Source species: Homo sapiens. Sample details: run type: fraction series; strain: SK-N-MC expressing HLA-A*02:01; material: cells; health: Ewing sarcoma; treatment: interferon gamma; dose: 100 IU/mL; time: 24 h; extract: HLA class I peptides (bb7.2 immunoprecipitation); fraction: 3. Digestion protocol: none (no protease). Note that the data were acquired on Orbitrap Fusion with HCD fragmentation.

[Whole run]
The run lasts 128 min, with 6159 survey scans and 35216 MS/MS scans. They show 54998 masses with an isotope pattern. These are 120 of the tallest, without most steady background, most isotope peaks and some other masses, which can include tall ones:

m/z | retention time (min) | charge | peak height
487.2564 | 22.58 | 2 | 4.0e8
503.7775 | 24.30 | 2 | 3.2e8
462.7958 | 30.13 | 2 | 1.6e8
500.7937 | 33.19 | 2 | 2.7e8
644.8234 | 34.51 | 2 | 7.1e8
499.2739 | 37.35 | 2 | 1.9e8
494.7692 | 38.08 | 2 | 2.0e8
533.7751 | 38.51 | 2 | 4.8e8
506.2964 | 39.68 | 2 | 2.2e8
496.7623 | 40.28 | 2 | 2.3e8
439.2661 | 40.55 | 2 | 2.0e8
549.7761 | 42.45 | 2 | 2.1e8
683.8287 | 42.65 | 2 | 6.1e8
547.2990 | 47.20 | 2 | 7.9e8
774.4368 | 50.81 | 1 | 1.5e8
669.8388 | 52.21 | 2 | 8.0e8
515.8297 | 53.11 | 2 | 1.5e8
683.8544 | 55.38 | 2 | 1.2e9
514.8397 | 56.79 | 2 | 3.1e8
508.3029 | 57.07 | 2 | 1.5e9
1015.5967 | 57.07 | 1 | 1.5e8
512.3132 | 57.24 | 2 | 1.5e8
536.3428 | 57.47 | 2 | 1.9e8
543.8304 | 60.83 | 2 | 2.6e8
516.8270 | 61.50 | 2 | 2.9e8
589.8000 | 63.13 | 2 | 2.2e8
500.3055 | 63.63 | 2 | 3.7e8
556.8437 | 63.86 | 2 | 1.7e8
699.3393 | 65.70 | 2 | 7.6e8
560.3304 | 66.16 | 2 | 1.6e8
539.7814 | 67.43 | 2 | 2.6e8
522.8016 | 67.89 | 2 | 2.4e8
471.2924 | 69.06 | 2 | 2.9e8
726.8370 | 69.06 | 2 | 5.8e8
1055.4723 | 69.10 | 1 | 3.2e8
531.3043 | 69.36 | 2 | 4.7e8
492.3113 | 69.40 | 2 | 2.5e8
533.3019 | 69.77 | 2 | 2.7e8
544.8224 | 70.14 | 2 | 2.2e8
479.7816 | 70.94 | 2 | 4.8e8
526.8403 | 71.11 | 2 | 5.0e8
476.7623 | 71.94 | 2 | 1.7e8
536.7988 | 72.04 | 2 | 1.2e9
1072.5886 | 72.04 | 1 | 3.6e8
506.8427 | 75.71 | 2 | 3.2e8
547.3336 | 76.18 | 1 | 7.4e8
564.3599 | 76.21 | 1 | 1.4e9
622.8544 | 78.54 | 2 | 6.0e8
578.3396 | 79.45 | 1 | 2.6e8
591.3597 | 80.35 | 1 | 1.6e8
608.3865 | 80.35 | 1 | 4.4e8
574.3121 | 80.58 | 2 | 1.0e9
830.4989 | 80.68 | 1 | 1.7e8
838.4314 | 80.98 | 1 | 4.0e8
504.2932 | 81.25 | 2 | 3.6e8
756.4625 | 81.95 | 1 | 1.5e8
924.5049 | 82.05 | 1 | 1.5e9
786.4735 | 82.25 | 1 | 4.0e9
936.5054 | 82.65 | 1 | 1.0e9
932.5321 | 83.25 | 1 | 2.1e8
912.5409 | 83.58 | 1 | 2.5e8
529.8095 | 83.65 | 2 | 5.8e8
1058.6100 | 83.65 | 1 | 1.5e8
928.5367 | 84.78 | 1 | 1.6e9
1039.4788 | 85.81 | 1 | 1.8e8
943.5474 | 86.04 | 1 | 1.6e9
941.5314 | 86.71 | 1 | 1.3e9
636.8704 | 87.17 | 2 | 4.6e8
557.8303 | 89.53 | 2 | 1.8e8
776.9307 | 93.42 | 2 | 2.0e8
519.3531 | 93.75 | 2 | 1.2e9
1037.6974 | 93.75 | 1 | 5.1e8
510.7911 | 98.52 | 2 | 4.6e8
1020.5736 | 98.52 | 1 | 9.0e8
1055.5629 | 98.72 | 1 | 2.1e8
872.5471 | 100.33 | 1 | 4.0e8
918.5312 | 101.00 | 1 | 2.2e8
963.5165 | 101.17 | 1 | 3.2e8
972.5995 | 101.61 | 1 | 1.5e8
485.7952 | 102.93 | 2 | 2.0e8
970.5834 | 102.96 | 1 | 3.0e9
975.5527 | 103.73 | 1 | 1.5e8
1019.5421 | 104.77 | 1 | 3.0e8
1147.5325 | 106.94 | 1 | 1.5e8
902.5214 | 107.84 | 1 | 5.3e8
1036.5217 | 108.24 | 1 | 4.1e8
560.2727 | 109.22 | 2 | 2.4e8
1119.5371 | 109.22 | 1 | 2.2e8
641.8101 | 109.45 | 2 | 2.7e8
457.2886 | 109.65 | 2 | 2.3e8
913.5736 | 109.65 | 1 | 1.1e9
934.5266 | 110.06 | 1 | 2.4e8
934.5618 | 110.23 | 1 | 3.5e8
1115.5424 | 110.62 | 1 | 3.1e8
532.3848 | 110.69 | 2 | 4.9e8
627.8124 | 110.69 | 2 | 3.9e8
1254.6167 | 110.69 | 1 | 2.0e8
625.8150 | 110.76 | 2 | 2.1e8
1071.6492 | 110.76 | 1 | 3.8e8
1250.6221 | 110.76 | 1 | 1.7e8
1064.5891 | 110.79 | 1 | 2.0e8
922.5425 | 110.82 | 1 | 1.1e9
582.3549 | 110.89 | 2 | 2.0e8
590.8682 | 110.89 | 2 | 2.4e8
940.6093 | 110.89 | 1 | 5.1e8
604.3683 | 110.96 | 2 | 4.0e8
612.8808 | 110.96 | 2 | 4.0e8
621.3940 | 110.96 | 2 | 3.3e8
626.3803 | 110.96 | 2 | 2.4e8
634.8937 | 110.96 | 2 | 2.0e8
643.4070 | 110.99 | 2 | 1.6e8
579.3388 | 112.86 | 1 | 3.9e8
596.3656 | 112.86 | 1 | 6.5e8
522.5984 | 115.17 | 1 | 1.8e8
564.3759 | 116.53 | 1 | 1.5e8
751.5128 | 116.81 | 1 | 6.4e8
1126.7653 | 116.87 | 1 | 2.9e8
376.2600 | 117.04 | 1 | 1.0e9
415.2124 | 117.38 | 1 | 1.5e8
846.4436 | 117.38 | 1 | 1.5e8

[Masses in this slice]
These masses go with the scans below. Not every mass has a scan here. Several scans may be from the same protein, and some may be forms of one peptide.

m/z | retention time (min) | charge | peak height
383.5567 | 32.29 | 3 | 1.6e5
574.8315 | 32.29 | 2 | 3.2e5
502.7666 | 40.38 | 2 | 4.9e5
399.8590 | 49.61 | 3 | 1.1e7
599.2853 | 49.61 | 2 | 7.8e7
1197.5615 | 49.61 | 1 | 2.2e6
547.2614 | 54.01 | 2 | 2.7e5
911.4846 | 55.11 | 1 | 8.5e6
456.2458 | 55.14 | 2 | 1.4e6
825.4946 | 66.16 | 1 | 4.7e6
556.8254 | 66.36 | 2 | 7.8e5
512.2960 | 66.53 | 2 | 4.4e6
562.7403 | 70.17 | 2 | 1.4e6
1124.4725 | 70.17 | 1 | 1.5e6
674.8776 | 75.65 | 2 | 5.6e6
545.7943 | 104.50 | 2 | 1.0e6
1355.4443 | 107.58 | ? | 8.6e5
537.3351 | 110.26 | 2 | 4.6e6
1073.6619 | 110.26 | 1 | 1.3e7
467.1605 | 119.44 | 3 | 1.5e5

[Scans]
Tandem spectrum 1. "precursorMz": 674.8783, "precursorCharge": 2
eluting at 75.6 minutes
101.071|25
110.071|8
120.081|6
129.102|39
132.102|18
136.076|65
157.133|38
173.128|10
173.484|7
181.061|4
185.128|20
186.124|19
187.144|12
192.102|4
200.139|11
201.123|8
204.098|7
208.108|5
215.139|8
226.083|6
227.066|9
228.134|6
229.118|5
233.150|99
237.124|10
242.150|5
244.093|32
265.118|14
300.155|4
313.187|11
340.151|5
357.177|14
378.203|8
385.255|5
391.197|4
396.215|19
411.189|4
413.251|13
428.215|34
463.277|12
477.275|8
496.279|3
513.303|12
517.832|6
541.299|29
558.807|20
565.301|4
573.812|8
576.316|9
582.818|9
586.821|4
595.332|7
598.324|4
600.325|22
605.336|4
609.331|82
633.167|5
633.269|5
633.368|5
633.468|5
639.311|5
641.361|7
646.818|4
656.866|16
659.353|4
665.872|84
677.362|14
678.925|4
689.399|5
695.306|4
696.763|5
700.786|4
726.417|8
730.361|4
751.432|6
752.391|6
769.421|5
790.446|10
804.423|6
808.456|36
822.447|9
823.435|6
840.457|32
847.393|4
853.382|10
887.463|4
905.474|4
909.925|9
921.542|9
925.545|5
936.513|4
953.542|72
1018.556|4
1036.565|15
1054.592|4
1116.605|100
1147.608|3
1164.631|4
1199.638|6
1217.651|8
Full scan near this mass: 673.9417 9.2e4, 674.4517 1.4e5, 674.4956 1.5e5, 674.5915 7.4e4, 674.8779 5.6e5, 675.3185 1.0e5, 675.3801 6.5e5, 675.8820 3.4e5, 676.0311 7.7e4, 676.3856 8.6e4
Labelled peaks: y1+ +I (132.102) | y2+ +T (233.150) | y3+ +Y (396.215) | y6+ +KNI (751.432) | y7+ +G (808.456) | y8+ +I (921.542) | y9+ +D (1036.565) | y10+ +Q (1164.631) | y10++ (582.818) | b2+ +AL (185.128) | b3+ +Q (313.187) | b4+ +D (428.215) | b5+ +I (541.299) | b6+ +G (598.324) | b7+ +K (726.417) | b8+ +N (840.457) | b9+ +I (953.542) | b9++ (477.275) | b10+ +Y (1116.605) | b10++ (558.807) | b11+ +T (1217.651) | b11++ (609.331) | y2-H2O+ (215.139) | y3-H2O+ (378.203) | y5-H2O+ (605.336) | y7-H2O+ (790.446) | y9-H2O+ (1018.556) | y10-NH3+ (1147.608) | y10-H2O++ (573.812) | b4-NH3+ (411.189) | b8-H2O+ (822.447) | b8-NH3+ (823.435) | b9-NH3+ (936.513) | b11-H2O+ (1199.638) | b11-H2O++ (600.325) | a2+ (157.133) | a5+ (513.303) | a9+ (925.545) | parent-H2O++ (665.872) | GK internal (186.124) | NI-CO internal (200.139) | DI-CO internal (201.123) | NI internal (228.134) | DI internal (229.118) | YT-CO internal (237.124) | LQ internal (242.150) | QD internal (244.093) | YT internal (265.118) | LQD internal (357.177) | NIY internal (391.197) | IGKN internal (413.251) | Q immonium (101.071) | Y immonium (136.076)
First choice: ALQDIGKNIYTI
Estimated confidence: firm, 99%
Protein: RNA-binding protein NOB1 (NOB1, Q9ULX3)

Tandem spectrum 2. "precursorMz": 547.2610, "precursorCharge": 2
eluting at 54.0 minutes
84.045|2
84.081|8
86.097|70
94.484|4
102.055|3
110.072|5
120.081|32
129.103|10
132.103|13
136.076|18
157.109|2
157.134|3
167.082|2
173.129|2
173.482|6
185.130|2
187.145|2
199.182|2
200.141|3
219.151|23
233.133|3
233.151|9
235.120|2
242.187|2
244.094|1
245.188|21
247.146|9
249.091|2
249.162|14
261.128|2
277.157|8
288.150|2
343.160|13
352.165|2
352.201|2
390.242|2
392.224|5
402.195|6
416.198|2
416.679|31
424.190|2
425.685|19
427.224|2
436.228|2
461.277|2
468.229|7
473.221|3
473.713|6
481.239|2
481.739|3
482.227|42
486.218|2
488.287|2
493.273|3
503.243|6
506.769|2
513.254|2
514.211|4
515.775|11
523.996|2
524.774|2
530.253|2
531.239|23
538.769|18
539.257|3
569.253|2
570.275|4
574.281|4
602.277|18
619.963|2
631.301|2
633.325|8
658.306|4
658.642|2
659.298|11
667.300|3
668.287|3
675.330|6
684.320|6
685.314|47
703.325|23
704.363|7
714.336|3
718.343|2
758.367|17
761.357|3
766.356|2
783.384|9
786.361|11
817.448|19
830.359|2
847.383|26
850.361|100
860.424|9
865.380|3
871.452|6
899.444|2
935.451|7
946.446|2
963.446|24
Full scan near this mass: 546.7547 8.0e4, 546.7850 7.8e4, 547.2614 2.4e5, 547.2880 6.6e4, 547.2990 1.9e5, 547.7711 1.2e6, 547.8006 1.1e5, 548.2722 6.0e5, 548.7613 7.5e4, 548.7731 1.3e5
Labelled peaks: y1+ +L (132.103) | y3+ +HM[+15.9949] (416.198) | y4+ +P (513.254) | y5+ +G (570.275) | y6+ +N (684.320) | y7+ +Y (847.383) | y7++ (424.190) | y8+ +V (946.446) | b2+ +FV (247.146) | y2-H2O+ (261.128) | y3-CH4SO+ (352.201) | y6-NH3+ (667.300) | y7-CH4SO+ (783.384) | y7-NH3+ (830.359) | a2+ (219.151) | L/I immonium (86.097) | H immonium (110.072) | F immonium (120.081) | Y immonium (136.076)
First choice: FVYNGPHM[+15.9949]L
Estimated confidence: firm, 99%
Protein: Structural maintenance of chromosomes protein 5 (SMC5, Q8IY18)
Apparently also in the isolation window: RMNEATM[+15.9949]LL (2+), giving y2+ (245.188) | b2+ (288.150) | y3+ (392.224) | b3+ (402.195) | y4+ (493.273) | b4+ (531.239) | b5+ (602.277) | b6+ (703.325) | b7+ (850.361) | b8+ (963.446)

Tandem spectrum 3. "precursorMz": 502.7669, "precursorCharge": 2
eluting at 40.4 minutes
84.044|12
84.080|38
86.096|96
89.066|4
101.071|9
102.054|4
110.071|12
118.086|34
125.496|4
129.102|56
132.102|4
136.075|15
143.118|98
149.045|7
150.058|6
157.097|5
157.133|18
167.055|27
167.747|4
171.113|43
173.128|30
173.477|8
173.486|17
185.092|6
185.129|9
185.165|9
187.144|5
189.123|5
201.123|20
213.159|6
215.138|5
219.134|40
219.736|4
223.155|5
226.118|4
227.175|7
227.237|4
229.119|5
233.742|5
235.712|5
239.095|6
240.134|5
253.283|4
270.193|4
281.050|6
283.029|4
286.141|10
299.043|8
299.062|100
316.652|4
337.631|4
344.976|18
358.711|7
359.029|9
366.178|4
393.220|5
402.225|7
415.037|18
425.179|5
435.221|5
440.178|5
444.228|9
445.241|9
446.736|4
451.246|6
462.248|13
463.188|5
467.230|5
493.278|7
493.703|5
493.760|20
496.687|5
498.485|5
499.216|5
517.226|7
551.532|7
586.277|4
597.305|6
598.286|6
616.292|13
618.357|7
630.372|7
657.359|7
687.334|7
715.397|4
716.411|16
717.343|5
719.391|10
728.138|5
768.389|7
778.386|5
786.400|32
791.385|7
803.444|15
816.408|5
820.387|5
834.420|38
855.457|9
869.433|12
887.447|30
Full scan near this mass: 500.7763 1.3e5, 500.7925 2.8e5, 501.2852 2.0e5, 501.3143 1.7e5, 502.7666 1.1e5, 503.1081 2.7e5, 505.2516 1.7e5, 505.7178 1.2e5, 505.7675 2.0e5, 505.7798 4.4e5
Labelled peaks: y1+ +V (118.086) | y2+ +T (219.134) | y7+ (719.391) | y8+ +D (834.420) | b2+ +GL (171.113) | b3+ +D (286.141) | b6+ +GDK (586.277) | b7+ +T (687.334) | b8+ +V (786.400) | b9+ +T (887.447) | b9++ (444.228) | y2-H2O+ (201.123) | y8-H2O+ (816.408) | b5-H2O+ (440.178) | b8-H2O+ (768.389) | b9-H2O+ (869.433) | b9-H2O++ (435.221) | a2+ (143.118) | parent-H2O++ (493.760) | LD internal (229.119) | K-NH3 immonium (84.080) | L/I immonium (86.096)
First choice: GLDGDKTVTV
Estimated confidence: firm, 99%
Protein: Protein transport protein Sec24C (SEC24C, P53992)

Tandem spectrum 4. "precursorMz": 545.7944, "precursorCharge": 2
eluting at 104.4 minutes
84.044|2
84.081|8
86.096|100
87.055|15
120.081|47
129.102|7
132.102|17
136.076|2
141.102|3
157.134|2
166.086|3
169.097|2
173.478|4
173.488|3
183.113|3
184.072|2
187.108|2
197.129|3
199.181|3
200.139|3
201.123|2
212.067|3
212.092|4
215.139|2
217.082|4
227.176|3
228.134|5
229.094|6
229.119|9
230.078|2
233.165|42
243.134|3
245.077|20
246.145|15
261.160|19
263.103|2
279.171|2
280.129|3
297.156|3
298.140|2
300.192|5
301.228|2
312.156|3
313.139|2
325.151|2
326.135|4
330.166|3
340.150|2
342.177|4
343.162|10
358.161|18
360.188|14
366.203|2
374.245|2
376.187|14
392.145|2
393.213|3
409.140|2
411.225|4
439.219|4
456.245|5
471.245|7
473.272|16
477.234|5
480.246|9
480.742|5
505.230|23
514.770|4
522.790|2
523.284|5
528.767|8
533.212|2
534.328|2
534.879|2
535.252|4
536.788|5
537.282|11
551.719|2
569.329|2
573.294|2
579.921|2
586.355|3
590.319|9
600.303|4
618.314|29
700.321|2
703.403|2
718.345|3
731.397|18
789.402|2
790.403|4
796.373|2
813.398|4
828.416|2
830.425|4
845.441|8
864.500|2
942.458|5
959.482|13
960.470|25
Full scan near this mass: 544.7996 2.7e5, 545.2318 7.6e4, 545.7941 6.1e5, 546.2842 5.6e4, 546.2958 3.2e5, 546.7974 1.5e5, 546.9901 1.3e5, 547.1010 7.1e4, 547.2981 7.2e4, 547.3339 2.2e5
Labelled peaks: y1+ +I (132.102) | y2+ +N (246.145) | y3+ +N (360.188) | y4+ +L (473.272) | y5+ +I (586.355) | y7+ +DE (830.425) | b2+ +FI (261.160) | b3+ +D (376.187) | b4+ +E (505.230) | b5+ +I (618.314) | b6+ +L (731.397) | b7+ +N (845.441) | b8+ +N (959.482) | y2-H2O+ (228.134) | y2-NH3+ (229.119) | y3-H2O+ (342.177) | y3-NH3+ (343.162) | y4-NH3+ (456.245) | y5-NH3+ (569.329) | y7-NH3+ (813.398) | b5-H2O+ (600.303) | b7-NH3+ (828.416) | b8-NH3+ (942.458) | a2+ (233.165) | a4+ (477.234) | a5+ (590.319) | a6+ (703.403) | parent-H2O++ (536.788) | parent-NH3++ (537.282) | IL-CO internal (199.181) | EI-CO internal (215.139) | DE-CO internal (217.082) | IL internal (227.176) | NN internal (229.094) | EI internal (243.134) | DE internal (245.077) | IDE-H2O internal (340.150) | IDE internal (358.161) | IDEI internal (471.245) | E-H2O immonium (84.044) | L/I immonium (86.096) | N immonium (87.055) | F immonium (120.081)
First choice: FIDEILNNI
Estimated confidence: firm, 99%
Protein: Exportin-1 (XPO1, O14980)

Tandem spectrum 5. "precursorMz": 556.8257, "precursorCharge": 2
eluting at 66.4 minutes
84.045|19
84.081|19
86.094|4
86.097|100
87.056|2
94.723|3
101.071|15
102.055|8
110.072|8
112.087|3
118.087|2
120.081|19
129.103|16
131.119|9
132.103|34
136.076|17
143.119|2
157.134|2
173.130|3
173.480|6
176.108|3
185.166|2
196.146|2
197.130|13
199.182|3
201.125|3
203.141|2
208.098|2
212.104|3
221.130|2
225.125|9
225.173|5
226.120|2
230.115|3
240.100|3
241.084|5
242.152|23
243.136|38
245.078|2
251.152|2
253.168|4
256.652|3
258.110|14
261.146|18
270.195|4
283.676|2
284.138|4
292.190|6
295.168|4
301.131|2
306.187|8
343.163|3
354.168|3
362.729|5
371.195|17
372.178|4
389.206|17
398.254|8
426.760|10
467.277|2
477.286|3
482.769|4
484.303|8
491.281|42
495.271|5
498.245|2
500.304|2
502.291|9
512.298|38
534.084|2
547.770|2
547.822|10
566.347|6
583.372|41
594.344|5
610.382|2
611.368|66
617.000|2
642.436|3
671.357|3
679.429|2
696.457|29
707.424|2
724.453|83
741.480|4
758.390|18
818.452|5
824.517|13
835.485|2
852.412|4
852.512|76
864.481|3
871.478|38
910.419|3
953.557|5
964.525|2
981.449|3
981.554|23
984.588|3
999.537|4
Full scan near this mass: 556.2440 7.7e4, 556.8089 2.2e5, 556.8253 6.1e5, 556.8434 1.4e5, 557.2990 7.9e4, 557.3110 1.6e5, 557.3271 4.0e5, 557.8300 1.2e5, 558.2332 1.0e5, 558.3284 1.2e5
Labelled peaks: y1+ +L (132.103) | y2+ +E (261.146) | y3+ +Q (389.206) | y4+ +I (502.291) | b2+ +RI (270.195) | b3+ +Q (398.254) | b4+ +N (512.298) | b4++ (256.652) | b5+ +V (611.368) | b5++ (306.187) | b6+ +I (724.453) | b6++ (362.729) | b7+ +Q (852.512) | b7++ (426.760) | b8+ +E (981.554) | b8++ (491.281) | y2-H2O+ (243.136) | y3-H2O+ (371.195) | y3-NH3+ (372.178) | b2-NH3+ (253.168) | b4-NH3+ (495.271) | b5-NH3+ (594.344) | b6-NH3+ (707.424) | b7-NH3+ (835.485) | b8-NH3+ (964.525) | b8-NH3++ (482.769) | a4+ (484.303) | a5+ (583.372) | a6+ (696.457) | a7+ (824.517) | a8+ (953.557) | parent-H2O++ (547.822) | QE-CO internal (230.115) | QE-H2O internal (240.100) | IQ internal (242.152) | QE internal (258.110) | E-H2O immonium (84.045) | L/I immonium (86.097) | N immonium (87.056) | Q immonium (101.071) | E immonium (102.055) | R-NH3 immonium (112.087)
First choice: RIQNVIQEL
Estimated confidence: firm, 99%
Protein: Rho GTPase-activating protein 31 (ARHGAP31, Q2M1Z3)

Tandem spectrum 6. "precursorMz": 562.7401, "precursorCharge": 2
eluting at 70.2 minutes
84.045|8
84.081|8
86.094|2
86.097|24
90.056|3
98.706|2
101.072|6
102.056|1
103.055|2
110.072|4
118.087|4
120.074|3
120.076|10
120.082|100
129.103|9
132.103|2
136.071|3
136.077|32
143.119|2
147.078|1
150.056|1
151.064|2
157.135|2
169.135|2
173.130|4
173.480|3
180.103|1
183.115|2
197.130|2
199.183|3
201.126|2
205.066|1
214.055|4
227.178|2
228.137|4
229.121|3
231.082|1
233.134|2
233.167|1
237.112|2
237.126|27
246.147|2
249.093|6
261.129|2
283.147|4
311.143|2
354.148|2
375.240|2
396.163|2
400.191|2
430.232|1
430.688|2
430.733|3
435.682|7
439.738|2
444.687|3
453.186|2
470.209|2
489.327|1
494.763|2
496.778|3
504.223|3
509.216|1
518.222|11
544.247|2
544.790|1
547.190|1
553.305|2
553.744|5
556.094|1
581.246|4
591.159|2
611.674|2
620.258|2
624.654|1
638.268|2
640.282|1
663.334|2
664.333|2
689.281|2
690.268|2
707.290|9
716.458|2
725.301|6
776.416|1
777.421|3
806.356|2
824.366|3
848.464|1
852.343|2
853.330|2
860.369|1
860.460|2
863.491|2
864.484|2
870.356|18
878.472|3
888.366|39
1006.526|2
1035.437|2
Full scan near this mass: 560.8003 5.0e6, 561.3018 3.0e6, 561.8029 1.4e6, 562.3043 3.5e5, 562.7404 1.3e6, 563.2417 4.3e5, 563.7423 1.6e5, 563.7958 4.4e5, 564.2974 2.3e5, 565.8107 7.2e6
Labelled peaks: y1+ +A (90.056) | y2+ +F (237.126) | y3+ +Y (400.191) | y5+ +GS (544.247) | b2+ +TM[+15.9949] (249.093) | b3+ +F (396.163) | b4+ +G (453.186) | b5+ +Q (581.246) | b6+ +G (638.268) | b7+ +S (725.301) | b8+ +Y (888.366) | b9+ +F (1035.437) | b2-H2O+ (231.082) | b6-H2O+ (620.258) | b7-H2O+ (707.290) | b8-CH4SO+ (824.366) | b8-H2O+ (870.356) | a8+ (860.369) | parent-H2O++ (553.744) | YF-CO internal (283.147) | YF internal (311.143) | Q-NH3 immonium (84.045) | Q immonium (101.072) | F immonium (120.082) | Y immonium (136.077)
First choice: TM[+15.9949]FGQGSYFA
Estimated confidence: firm, 99%
Protein: Protein mono-ADP-ribosyltransferase TIPARP (TIPARP, Q7Z3E1)

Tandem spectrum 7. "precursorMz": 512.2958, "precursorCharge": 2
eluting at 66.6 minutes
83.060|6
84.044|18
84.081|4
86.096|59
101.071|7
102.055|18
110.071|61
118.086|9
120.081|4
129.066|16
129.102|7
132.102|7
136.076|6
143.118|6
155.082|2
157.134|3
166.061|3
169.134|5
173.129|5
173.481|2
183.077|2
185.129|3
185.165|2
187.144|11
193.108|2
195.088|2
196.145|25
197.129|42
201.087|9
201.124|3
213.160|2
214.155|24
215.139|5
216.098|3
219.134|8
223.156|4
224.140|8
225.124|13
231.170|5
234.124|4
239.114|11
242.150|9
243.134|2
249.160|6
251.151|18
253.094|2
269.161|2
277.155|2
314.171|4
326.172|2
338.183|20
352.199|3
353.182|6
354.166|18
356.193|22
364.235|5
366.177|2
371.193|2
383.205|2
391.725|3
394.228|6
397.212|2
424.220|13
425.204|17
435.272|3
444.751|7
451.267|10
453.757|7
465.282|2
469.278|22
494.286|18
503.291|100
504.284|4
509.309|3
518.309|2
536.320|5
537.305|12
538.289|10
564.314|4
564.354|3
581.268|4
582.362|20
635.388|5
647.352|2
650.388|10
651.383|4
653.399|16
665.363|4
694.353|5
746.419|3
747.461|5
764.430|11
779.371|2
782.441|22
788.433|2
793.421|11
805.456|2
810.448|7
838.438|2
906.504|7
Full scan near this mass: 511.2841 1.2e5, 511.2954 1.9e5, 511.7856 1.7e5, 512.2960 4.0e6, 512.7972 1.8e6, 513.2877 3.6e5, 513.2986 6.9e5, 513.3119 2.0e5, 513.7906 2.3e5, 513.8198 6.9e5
Labelled peaks: y1+ +V (118.086) | y2+ +T (219.134) | y3+ +H (356.193) | y4+ +L (469.278) | y5+ +L (582.362) | y6+ +A (653.399) | y7+ +E (782.441) | y7++ (391.725) | b2+ +QI (242.150) | b3+ +E (371.193) | b7+ (805.456) | b8+ +T (906.504) | b8++ (453.757) | y2-H2O+ (201.124) | y3-H2O+ (338.183) | y4-H2O+ (451.267) | y5-H2O+ (564.354) | y6-H2O+ (635.388) | y7-H2O+ (764.430) | b2-H2O+ (224.140) | b2-NH3+ (225.124) | b3-H2O+ (353.182) | b3-NH3+ (354.166) | b4-H2O+ (424.220) | b4-NH3+ (425.204) | b5-H2O+ (537.305) | b5-NH3+ (538.289) | b6-H2O+ (650.388) | b7-NH3+ (788.433) | b7-H2O++ (394.228) | b8-H2O++ (444.751) | a1+ (101.071) | a2+ (214.155) | parent-H2O++ (503.291) | AL-CO internal (157.134) | EA-H2O internal (183.077) | AL internal (185.129) | EA internal (201.087) | IE-CO internal (215.139) | LH-CO internal (223.156) | HT internal (239.114) | IE internal (243.134) | LH internal (251.151) | IEA internal (314.171) | LHT internal (352.199) | LLH internal (364.235) | ALLH internal (435.272) | LLHT internal (465.282) | E-H2O immonium (84.044) | L/I immonium (86.096) | E immonium (102.055) | H immonium (110.071)
First choice: QIEALLHTV
Estimated confidence: firm, 99%
Protein: DNA-directed RNA polymerase III subunit RPC9 (CRCP, O75575)

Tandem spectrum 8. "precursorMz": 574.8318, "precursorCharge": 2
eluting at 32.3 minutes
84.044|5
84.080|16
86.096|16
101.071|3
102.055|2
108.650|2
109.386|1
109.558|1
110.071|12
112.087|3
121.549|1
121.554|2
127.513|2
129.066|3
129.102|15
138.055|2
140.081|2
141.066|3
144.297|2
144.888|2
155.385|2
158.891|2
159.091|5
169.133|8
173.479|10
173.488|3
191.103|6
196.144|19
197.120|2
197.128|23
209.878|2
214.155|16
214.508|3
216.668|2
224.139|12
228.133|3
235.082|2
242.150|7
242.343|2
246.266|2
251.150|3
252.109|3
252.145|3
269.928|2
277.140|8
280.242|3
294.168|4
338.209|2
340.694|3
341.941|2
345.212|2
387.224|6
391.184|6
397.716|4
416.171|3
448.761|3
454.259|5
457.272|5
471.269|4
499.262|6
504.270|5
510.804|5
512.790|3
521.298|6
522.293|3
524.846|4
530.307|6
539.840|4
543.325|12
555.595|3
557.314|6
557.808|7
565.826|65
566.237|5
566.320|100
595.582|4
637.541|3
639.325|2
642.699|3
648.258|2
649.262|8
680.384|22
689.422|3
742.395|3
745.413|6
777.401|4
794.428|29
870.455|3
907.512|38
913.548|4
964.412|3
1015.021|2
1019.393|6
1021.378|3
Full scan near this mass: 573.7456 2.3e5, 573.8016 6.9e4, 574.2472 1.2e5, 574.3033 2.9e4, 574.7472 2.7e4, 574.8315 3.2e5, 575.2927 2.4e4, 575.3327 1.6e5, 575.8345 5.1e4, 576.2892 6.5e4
Labelled peaks: y2+ +TA (191.103) | y4+ +PV (387.224) | y5+ +R (543.325) | y6+ +H (680.384) | y6++ (340.694) | y7+ +N (794.428) | y7++ (397.716) | y8+ +L (907.512) | y8++ (454.259) | y9++ +L (510.804) | b2+ +QL (242.150) | b9++ (530.307) | y7-NH3+ (777.401) | b2-H2O+ (224.139) | b3-NH3+ (338.209) | b6-NH3+ (745.413) | b8-NH3++ (471.269) | b9-H2O++ (521.298) | a1+ (101.071) | a2+ (214.155) | parent-H2O++ (565.826) | parent-NH3++ (566.320) | PV-CO internal (169.133) | PV internal (197.128) | LN internal (228.133) | NH internal (252.109) | HR internal (294.168) | Q-NH3 immonium (84.044) | L/I immonium (86.096) | H immonium (110.071) | R-NH3 immonium (112.087)
First choice: QLLNHRPVTA
Estimated confidence: firm, 99%
Protein: DNA-directed RNA polymerase III subunit RPC9 (CRCP, O75575)

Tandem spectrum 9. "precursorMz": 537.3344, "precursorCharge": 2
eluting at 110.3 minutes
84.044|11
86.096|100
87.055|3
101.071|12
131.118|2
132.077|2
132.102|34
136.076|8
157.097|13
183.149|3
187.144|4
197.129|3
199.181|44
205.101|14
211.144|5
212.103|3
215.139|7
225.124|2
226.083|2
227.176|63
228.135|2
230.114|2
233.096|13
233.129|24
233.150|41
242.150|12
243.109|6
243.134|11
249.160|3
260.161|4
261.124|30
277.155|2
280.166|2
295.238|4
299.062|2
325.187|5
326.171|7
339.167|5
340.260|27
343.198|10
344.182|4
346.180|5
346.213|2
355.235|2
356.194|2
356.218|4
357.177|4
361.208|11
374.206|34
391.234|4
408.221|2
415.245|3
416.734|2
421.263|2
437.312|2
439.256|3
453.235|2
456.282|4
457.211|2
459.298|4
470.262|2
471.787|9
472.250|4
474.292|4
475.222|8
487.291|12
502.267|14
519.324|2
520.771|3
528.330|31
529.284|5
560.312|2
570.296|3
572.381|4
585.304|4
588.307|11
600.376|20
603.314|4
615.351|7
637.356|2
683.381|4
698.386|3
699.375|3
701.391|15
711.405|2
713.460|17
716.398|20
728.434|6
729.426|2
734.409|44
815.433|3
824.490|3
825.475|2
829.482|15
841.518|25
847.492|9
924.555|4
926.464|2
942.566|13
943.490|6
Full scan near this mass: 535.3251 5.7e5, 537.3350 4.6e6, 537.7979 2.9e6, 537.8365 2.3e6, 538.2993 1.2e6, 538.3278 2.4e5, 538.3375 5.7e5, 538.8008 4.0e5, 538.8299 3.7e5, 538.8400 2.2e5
Labelled peaks: y1+ +L (132.102) | y2+ +T (233.150) | y3+ +Q (361.208) | y4+ +L (474.292) | y5+ +Y (637.356) | y6+ +P (734.409) | y7+ +L (847.492) | b2+ +IL (227.176) | b3+ +L (340.260) | b4+ +P (437.312) | b5+ +Y (600.376) | b6+ +L (713.460) | b7+ +Q (841.518) | b8+ +T (942.566) | y2-H2O+ (215.139) | y3-H2O+ (343.198) | y3-NH3+ (344.182) | y4-H2O+ (456.282) | y6-H2O+ (716.398) | y7-H2O+ (829.482) | b7-NH3+ (824.490) | b8-H2O+ (924.555) | a2+ (199.181) | a5+ (572.381) | parent-H2O++ (528.330) | LP-CO internal (183.149) | LP internal (211.144) | QT-H2O internal (212.103) | QT internal (230.114) | PY-CO internal (233.129) | LQ internal (242.150) | YL-CO internal (249.160) | PY internal (261.124) | YL internal (277.155) | PYLQ internal (502.267) | PYLQT internal (603.314) | Q-NH3 immonium (84.044) | L/I immonium (86.096) | Q immonium (101.071) | Y immonium (136.076)
First choice: ILLPYLQTL
Estimated confidence: firm, 99%
Protein: Protein mono-ADP-ribosyltransferase TIPARP (TIPARP, Q7Z3E1)
Apparently also in the isolation window: TMLELINQL (2+), giving b2+ (233.096) | y2+ (260.161) | b3+ (346.180) | y3+ (374.206) | b4+ (475.222) | y4+ (487.291) | b5+ (588.307) | b6+ (701.391) | b7+ (815.433) | b8+ (943.490)

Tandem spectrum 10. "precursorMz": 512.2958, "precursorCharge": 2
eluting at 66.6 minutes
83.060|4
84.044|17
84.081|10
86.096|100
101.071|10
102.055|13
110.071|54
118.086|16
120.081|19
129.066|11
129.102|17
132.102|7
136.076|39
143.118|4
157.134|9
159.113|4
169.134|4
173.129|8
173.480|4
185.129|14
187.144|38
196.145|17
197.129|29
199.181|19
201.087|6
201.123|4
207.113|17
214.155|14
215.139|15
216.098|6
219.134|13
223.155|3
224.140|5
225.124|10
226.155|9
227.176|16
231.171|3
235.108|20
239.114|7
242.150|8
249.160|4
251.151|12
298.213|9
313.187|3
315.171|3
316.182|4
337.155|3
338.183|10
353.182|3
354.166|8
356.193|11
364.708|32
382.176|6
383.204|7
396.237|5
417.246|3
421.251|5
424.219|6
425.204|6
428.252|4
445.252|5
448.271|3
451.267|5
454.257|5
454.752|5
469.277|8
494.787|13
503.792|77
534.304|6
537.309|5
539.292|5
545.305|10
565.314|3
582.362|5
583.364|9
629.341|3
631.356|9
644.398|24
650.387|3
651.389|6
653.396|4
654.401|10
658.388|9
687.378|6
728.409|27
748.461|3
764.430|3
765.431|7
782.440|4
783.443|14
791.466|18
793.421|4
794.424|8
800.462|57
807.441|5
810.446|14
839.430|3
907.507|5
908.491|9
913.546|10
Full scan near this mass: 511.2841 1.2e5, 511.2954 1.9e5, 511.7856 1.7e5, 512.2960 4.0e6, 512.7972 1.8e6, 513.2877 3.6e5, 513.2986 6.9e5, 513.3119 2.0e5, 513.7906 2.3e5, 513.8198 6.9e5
The same precursor as scan 7 and at about the same time. Shared peaks include that scan's b2+, y1+, y2+, y3+, y4+, y5+, y6+ and y7+.
Labelled peaks: y1+ +V (118.086) | y2+ +T (219.134) | y3+ +H (356.193) | y4+ +L (469.277) | y5+ +L (582.362) | y6+ +A (653.396) | y7+ +E (782.440) | y8++ +I (448.271) | b2+ +QI (242.150) | y2-H2O+ (201.123) | y3-H2O+ (338.183) | y4-H2O+ (451.267) | y7-H2O+ (764.430) | b2-H2O+ (224.140) | b2-NH3+ (225.124) | b3-H2O+ (353.182) | b3-NH3+ (354.166) | b4-H2O+ (424.219) | b4-NH3+ (425.204) | b5-H2O+ (537.309) | b6-H2O+ (650.387) | a1+ (101.071) | a2+ (214.155) | ALL internal (298.213) | E-H2O immonium (84.044) | L/I immonium (86.096) | E immonium (102.055) | H immonium (110.071)
First choice: QIEALLHTV
Estimated confidence: firm, 99%
Protein: DNA-directed RNA polymerase III subunit RPC9 (CRCP, O75575)

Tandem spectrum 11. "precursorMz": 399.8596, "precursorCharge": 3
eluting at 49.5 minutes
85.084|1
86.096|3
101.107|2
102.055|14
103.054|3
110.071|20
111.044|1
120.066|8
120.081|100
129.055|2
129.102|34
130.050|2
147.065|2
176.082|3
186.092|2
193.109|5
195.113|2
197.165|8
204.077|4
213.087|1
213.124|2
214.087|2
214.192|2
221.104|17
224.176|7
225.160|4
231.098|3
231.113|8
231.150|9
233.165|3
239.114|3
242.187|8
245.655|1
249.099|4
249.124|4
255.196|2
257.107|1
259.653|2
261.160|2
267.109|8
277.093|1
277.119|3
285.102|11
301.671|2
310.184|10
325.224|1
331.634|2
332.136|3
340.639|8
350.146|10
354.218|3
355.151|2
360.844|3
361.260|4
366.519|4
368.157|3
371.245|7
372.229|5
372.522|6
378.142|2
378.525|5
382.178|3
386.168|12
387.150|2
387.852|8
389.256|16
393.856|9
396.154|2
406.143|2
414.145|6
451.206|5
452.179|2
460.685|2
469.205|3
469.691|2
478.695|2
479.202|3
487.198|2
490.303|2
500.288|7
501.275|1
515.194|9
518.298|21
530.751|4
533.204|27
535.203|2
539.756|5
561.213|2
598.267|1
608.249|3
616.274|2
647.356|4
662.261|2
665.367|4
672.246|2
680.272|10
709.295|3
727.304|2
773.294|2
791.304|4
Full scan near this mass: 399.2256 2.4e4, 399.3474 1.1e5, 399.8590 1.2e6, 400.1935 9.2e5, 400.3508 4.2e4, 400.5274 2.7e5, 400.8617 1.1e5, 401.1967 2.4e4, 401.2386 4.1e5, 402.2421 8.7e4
Labelled peaks: y1+ +T (120.066) | y3+ +HE (386.168) | y4+ +M[+15.9949] (533.204) | y4++ (267.109) | y5+ +F (680.272) | y5++ (340.639) | y7++ +FE (478.695) | b2+ +KL (242.187) | b3+ +F (389.256) | b4+ +E (518.298) | b4++ (259.653) | b5+ +F (665.367) | b8++ +M[+15.9949]HE (539.756) | y1-H2O+ (102.055) | y2-H2O+ (231.098) | y3-H2O+ (368.157) | y4-CH4SO+ (469.205) | y4-H2O+ (515.194) | y5-CH4SO+ (616.274) | y5-H2O+ (662.261) | y5-H2O++ (331.634) | y6-H2O+ (791.304) | y6-H2O++ (396.154) | y7-H2O++ (469.691) | b2-H2O+ (224.176) | b2-NH3+ (225.160) | b3-H2O+ (371.245) | b3-NH3+ (372.229) | b4-H2O+ (500.288) | b4-NH3+ (501.275) | b5-H2O+ (647.356) | b8-H2O++ (530.751) | a1+ (101.107) | a2+ (214.192) | a3+ (361.260) | a4+ (490.303) | parent-CH4SO+++ (378.525) | parent-H2O+++ (393.856) | LF-CO internal (233.165) | FE-CO internal (249.124) | M[+15.9949]H-CO internal (257.107) | LF internal (261.160) | FE internal (277.119) | M[+15.9949]H internal (285.102) | M[+15.9949]HE internal (414.145) | EFM[+15.9949]H internal (561.213) | L/I immonium (86.096) | H immonium (110.071) | F immonium (120.081)
First choice: KLFEFM[+15.9949]HET
Estimated confidence: firm, 99%
Protein: Exportin-1 (XPO1, O14980)

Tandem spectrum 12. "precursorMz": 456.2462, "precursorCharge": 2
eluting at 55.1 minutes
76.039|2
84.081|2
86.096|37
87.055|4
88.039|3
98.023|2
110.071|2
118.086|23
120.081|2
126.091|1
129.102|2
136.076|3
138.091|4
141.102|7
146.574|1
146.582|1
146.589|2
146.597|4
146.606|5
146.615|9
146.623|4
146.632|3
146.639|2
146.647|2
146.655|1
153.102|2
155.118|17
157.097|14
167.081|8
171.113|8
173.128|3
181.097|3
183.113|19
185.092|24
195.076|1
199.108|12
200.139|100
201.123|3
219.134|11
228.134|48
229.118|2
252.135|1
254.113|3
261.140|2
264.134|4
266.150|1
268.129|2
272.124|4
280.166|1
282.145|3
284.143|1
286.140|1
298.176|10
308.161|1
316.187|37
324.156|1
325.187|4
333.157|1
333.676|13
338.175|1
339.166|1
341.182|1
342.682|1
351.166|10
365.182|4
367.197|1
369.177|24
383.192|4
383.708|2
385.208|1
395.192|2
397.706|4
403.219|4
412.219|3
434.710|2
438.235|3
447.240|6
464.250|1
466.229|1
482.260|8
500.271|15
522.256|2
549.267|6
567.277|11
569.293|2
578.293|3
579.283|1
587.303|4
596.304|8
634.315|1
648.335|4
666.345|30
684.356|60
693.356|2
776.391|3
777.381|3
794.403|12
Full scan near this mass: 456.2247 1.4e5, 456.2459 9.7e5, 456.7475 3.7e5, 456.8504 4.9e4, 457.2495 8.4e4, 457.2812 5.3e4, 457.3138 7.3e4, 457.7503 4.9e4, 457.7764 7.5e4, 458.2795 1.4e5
Labelled peaks: y1+ +V (118.086) | y2+ +T (219.134) | y3+ +P (316.187) | y4+ +S (403.219) | y5+ +P (500.271) | y6+ +S (587.303) | y7+ +P (684.356) | b2+ +NL (228.134) | b3+ +P (325.187) | b4+ +S (412.219) | b6+ +PS (596.304) | b7+ +P (693.356) | b8+ +T (794.403) | y2-H2O+ (201.123) | y3-H2O+ (298.176) | y4-H2O+ (385.208) | y5-H2O+ (482.260) | y6-H2O+ (569.293) | y7-H2O+ (666.345) | b3-NH3+ (308.161) | b4-NH3+ (395.192) | b6-H2O+ (578.293) | b8-H2O+ (776.391) | b8-NH3+ (777.381) | a1+ (87.055) | a2+ (200.139) | parent-H2O++ (447.240) | PS-CO internal (157.097) | PS-H2O internal (167.081) | PT-CO internal (171.113) | PT-H2O internal (181.097) | PS internal (185.092) | PT internal (199.108) | SPS-H2O internal (254.113) | PSP-H2O internal (264.134) | SPT-H2O internal (268.129) | SPS internal (272.124) | PSP internal (282.145) | SPT internal (286.140) | PSPS internal (369.177) | PSPT internal (383.192) | PSPSP internal (466.229) | PSPSPT internal (567.277) | L/I immonium (86.096)
First choice: NLPSPSPTV
Estimated confidence: firm, 99%
Protein: Histone-lysine N-methyltransferase ASH1L (ASH1L, Q9NR48)

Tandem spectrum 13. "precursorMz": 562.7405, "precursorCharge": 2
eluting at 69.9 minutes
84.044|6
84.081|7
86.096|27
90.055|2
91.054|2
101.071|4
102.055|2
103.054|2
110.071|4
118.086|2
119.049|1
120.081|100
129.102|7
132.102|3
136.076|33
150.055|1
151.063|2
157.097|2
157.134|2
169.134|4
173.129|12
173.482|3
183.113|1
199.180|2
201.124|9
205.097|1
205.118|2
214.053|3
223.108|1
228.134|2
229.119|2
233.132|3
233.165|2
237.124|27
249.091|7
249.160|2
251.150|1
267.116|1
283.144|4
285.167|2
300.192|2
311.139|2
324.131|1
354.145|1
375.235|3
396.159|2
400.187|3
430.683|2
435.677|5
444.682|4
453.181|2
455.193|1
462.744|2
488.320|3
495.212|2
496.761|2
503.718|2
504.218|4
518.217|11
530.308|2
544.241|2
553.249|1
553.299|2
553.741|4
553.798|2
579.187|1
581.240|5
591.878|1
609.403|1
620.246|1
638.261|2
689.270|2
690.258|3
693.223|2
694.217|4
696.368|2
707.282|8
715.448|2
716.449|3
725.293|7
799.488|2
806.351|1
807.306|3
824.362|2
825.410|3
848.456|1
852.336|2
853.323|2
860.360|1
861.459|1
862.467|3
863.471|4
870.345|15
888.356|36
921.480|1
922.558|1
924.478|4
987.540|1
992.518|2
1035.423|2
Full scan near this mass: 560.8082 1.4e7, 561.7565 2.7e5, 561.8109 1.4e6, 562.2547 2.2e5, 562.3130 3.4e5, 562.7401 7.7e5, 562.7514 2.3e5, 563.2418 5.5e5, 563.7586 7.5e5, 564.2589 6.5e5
The same precursor as scan 6 and at about the same time. The peaks in common include scan 6's b6+, b7+, b8+, b9+, y1+, y2+, y3+ and y5+.
Labelled peaks: y1+ +A (90.055) | y2+ +F (237.124) | y3+ +Y (400.187) | y5+ +GS (544.241) | b2+ +TM[+15.9949] (249.091) | b3+ +F (396.159) | b4+ +G (453.181) | b5+ +Q (581.240) | b6+ +G (638.261) | b7+ +S (725.293) | b8+ +Y (888.356) | b9+ +F (1035.423) | b6-H2O+ (620.246) | b7-H2O+ (707.282) | b8-CH4SO+ (824.362) | b8-H2O+ (870.345) | a5+ (553.249) | a8+ (860.360) | FG internal (205.097) | YF-CO internal (283.144) | YF internal (311.139) | GSYF internal (455.193) | Q-NH3 immonium (84.044) | Q immonium (101.071) | F immonium (120.081) | Y immonium (136.076)
First choice: TM[+15.9949]FGQGSYFA
Estimated confidence: firm, 99%
Protein: Protein mono-ADP-ribosyltransferase TIPARP (TIPARP, Q7Z3E1)

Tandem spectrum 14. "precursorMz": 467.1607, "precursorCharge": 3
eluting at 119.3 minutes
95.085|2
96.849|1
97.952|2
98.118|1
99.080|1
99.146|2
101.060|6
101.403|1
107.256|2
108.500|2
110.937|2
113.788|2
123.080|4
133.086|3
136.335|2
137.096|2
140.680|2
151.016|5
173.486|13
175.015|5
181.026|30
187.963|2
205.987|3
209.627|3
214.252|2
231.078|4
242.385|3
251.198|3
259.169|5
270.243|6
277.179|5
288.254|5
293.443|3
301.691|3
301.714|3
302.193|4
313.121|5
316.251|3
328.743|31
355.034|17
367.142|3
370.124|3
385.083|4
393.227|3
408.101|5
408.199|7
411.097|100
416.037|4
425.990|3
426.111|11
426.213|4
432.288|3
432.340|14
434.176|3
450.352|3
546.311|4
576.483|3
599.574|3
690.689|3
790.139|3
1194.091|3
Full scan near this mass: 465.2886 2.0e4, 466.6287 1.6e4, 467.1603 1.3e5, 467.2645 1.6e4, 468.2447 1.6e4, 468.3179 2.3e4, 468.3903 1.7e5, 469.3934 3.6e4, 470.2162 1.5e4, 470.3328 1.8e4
Labelled peaks: -
First choice: none found

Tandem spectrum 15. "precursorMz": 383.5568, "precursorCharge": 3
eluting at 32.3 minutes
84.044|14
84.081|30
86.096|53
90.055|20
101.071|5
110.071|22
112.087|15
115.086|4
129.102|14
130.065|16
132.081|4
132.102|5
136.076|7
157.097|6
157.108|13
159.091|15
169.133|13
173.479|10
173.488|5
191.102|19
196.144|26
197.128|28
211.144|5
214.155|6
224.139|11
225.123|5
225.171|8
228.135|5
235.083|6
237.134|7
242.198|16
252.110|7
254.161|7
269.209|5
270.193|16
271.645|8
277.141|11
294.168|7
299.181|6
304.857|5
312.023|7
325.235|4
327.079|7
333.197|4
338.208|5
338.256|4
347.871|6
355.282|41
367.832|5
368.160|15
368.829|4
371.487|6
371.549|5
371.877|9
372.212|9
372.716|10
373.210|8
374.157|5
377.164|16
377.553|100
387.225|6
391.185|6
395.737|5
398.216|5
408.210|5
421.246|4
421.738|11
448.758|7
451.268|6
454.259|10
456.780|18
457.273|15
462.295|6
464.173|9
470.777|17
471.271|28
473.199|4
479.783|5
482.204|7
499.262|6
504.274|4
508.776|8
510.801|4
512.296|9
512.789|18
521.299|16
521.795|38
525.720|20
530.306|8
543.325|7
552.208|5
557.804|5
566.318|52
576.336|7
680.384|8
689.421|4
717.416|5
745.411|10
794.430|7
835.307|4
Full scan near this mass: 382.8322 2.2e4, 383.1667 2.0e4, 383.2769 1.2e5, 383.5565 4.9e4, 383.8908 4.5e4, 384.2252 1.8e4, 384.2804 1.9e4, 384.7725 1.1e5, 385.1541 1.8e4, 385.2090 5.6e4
The same neutral mass as scan 8, at another charge and at about the same time. Recurring here: that scan's b9++, y2+, y4+, y5+, y6+, y7+, y8++ and y9++.
Labelled peaks: y1+ +A (90.055) | y2+ +T (191.102) | y4+ +PV (387.225) | y5+ +R (543.325) | y6+ +H (680.384) | y7+ +N (794.430) | y8++ +L (454.259) | y9++ +L (510.801) | b8++ (479.783) | b9++ +T (530.306) | b2-H2O+ (224.139) | b2-NH3+ (225.123) | b3-NH3+ (338.208) | b4-H2O+ (451.268) | b6-NH3+ (745.411) | b6-H2O++ (372.716) | b6-NH3++ (373.210) | b7-H2O++ (421.246) | b7-NH3++ (421.738) | b8-H2O++ (470.777) | b8-NH3++ (471.271) | b9-H2O++ (521.299) | b9-NH3++ (521.795) | a1+ (101.071) | a2+ (214.155) | parent-H2O+++ (377.553) | NHR internal (408.210) | Q-NH3 immonium (84.044) | L/I immonium (86.096) | H immonium (110.071) | R-NH3 immonium (112.087)
First choice: QLLNHRPVTA
Estimated confidence: firm, 99%
Protein: DNA-directed RNA polymerase III subunit RPC9 (CRCP, O75575)

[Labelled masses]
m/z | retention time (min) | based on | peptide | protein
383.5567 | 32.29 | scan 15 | QLLNHRPVTA | CRCP
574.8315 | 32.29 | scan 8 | QLLNHRPVTA | CRCP
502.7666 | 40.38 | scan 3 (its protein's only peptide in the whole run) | GLDGDKTVTV | SEC24C (rests on one peptide)
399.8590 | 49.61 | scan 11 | KLFEFM[+15.9949]HET | XPO1
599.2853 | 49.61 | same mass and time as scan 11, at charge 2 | KLFEFM[+15.9949]HET | XPO1
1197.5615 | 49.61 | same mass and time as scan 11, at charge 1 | KLFEFM[+15.9949]HET | XPO1
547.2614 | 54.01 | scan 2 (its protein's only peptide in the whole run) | FVYNGPHM[+15.9949]L | SMC5 (rests on one peptide)
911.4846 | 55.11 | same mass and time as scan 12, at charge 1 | NLPSPSPTV | ASH1L
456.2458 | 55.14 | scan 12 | NLPSPSPTV | ASH1L
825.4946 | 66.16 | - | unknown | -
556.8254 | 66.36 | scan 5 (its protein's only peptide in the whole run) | RIQNVIQEL | ARHGAP31 (rests on one peptide)
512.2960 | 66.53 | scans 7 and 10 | QIEALLHTV | CRCP
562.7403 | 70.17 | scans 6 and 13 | TM[+15.9949]FGQGSYFA | TIPARP
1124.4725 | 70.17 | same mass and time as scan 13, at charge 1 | TM[+15.9949]FGQGSYFA | TIPARP
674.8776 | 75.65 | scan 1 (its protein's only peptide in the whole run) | ALQDIGKNIYTI | NOB1 (rests on one peptide)
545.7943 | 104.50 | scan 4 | FIDEILNNI | XPO1
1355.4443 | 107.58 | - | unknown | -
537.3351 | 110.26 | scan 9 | ILLPYLQTL | TIPARP
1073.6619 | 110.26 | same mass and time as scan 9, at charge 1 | ILLPYLQTL | TIPARP
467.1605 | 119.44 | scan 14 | unknown | -

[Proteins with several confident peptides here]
- Scans 4 and 11: 2 peptides of Exportin-1 (XPO1, O14980). These scans cover residues 568-576 and 610-618 of its 1071 residues.
- Scans 6, 9 and 13: 2 peptides of Protein mono-ADP-ribosyltransferase TIPARP (TIPARP, Q7Z3E1). These scans cover residues 410-418 and 557-566 of its 657 residues.
- Scans 7, 8, 10 and 15: 2 peptides of DNA-directed RNA polymerase III subunit RPC9 (CRCP, O75575). These scans cover residues 85-94 and 112-120 of its 148 residues.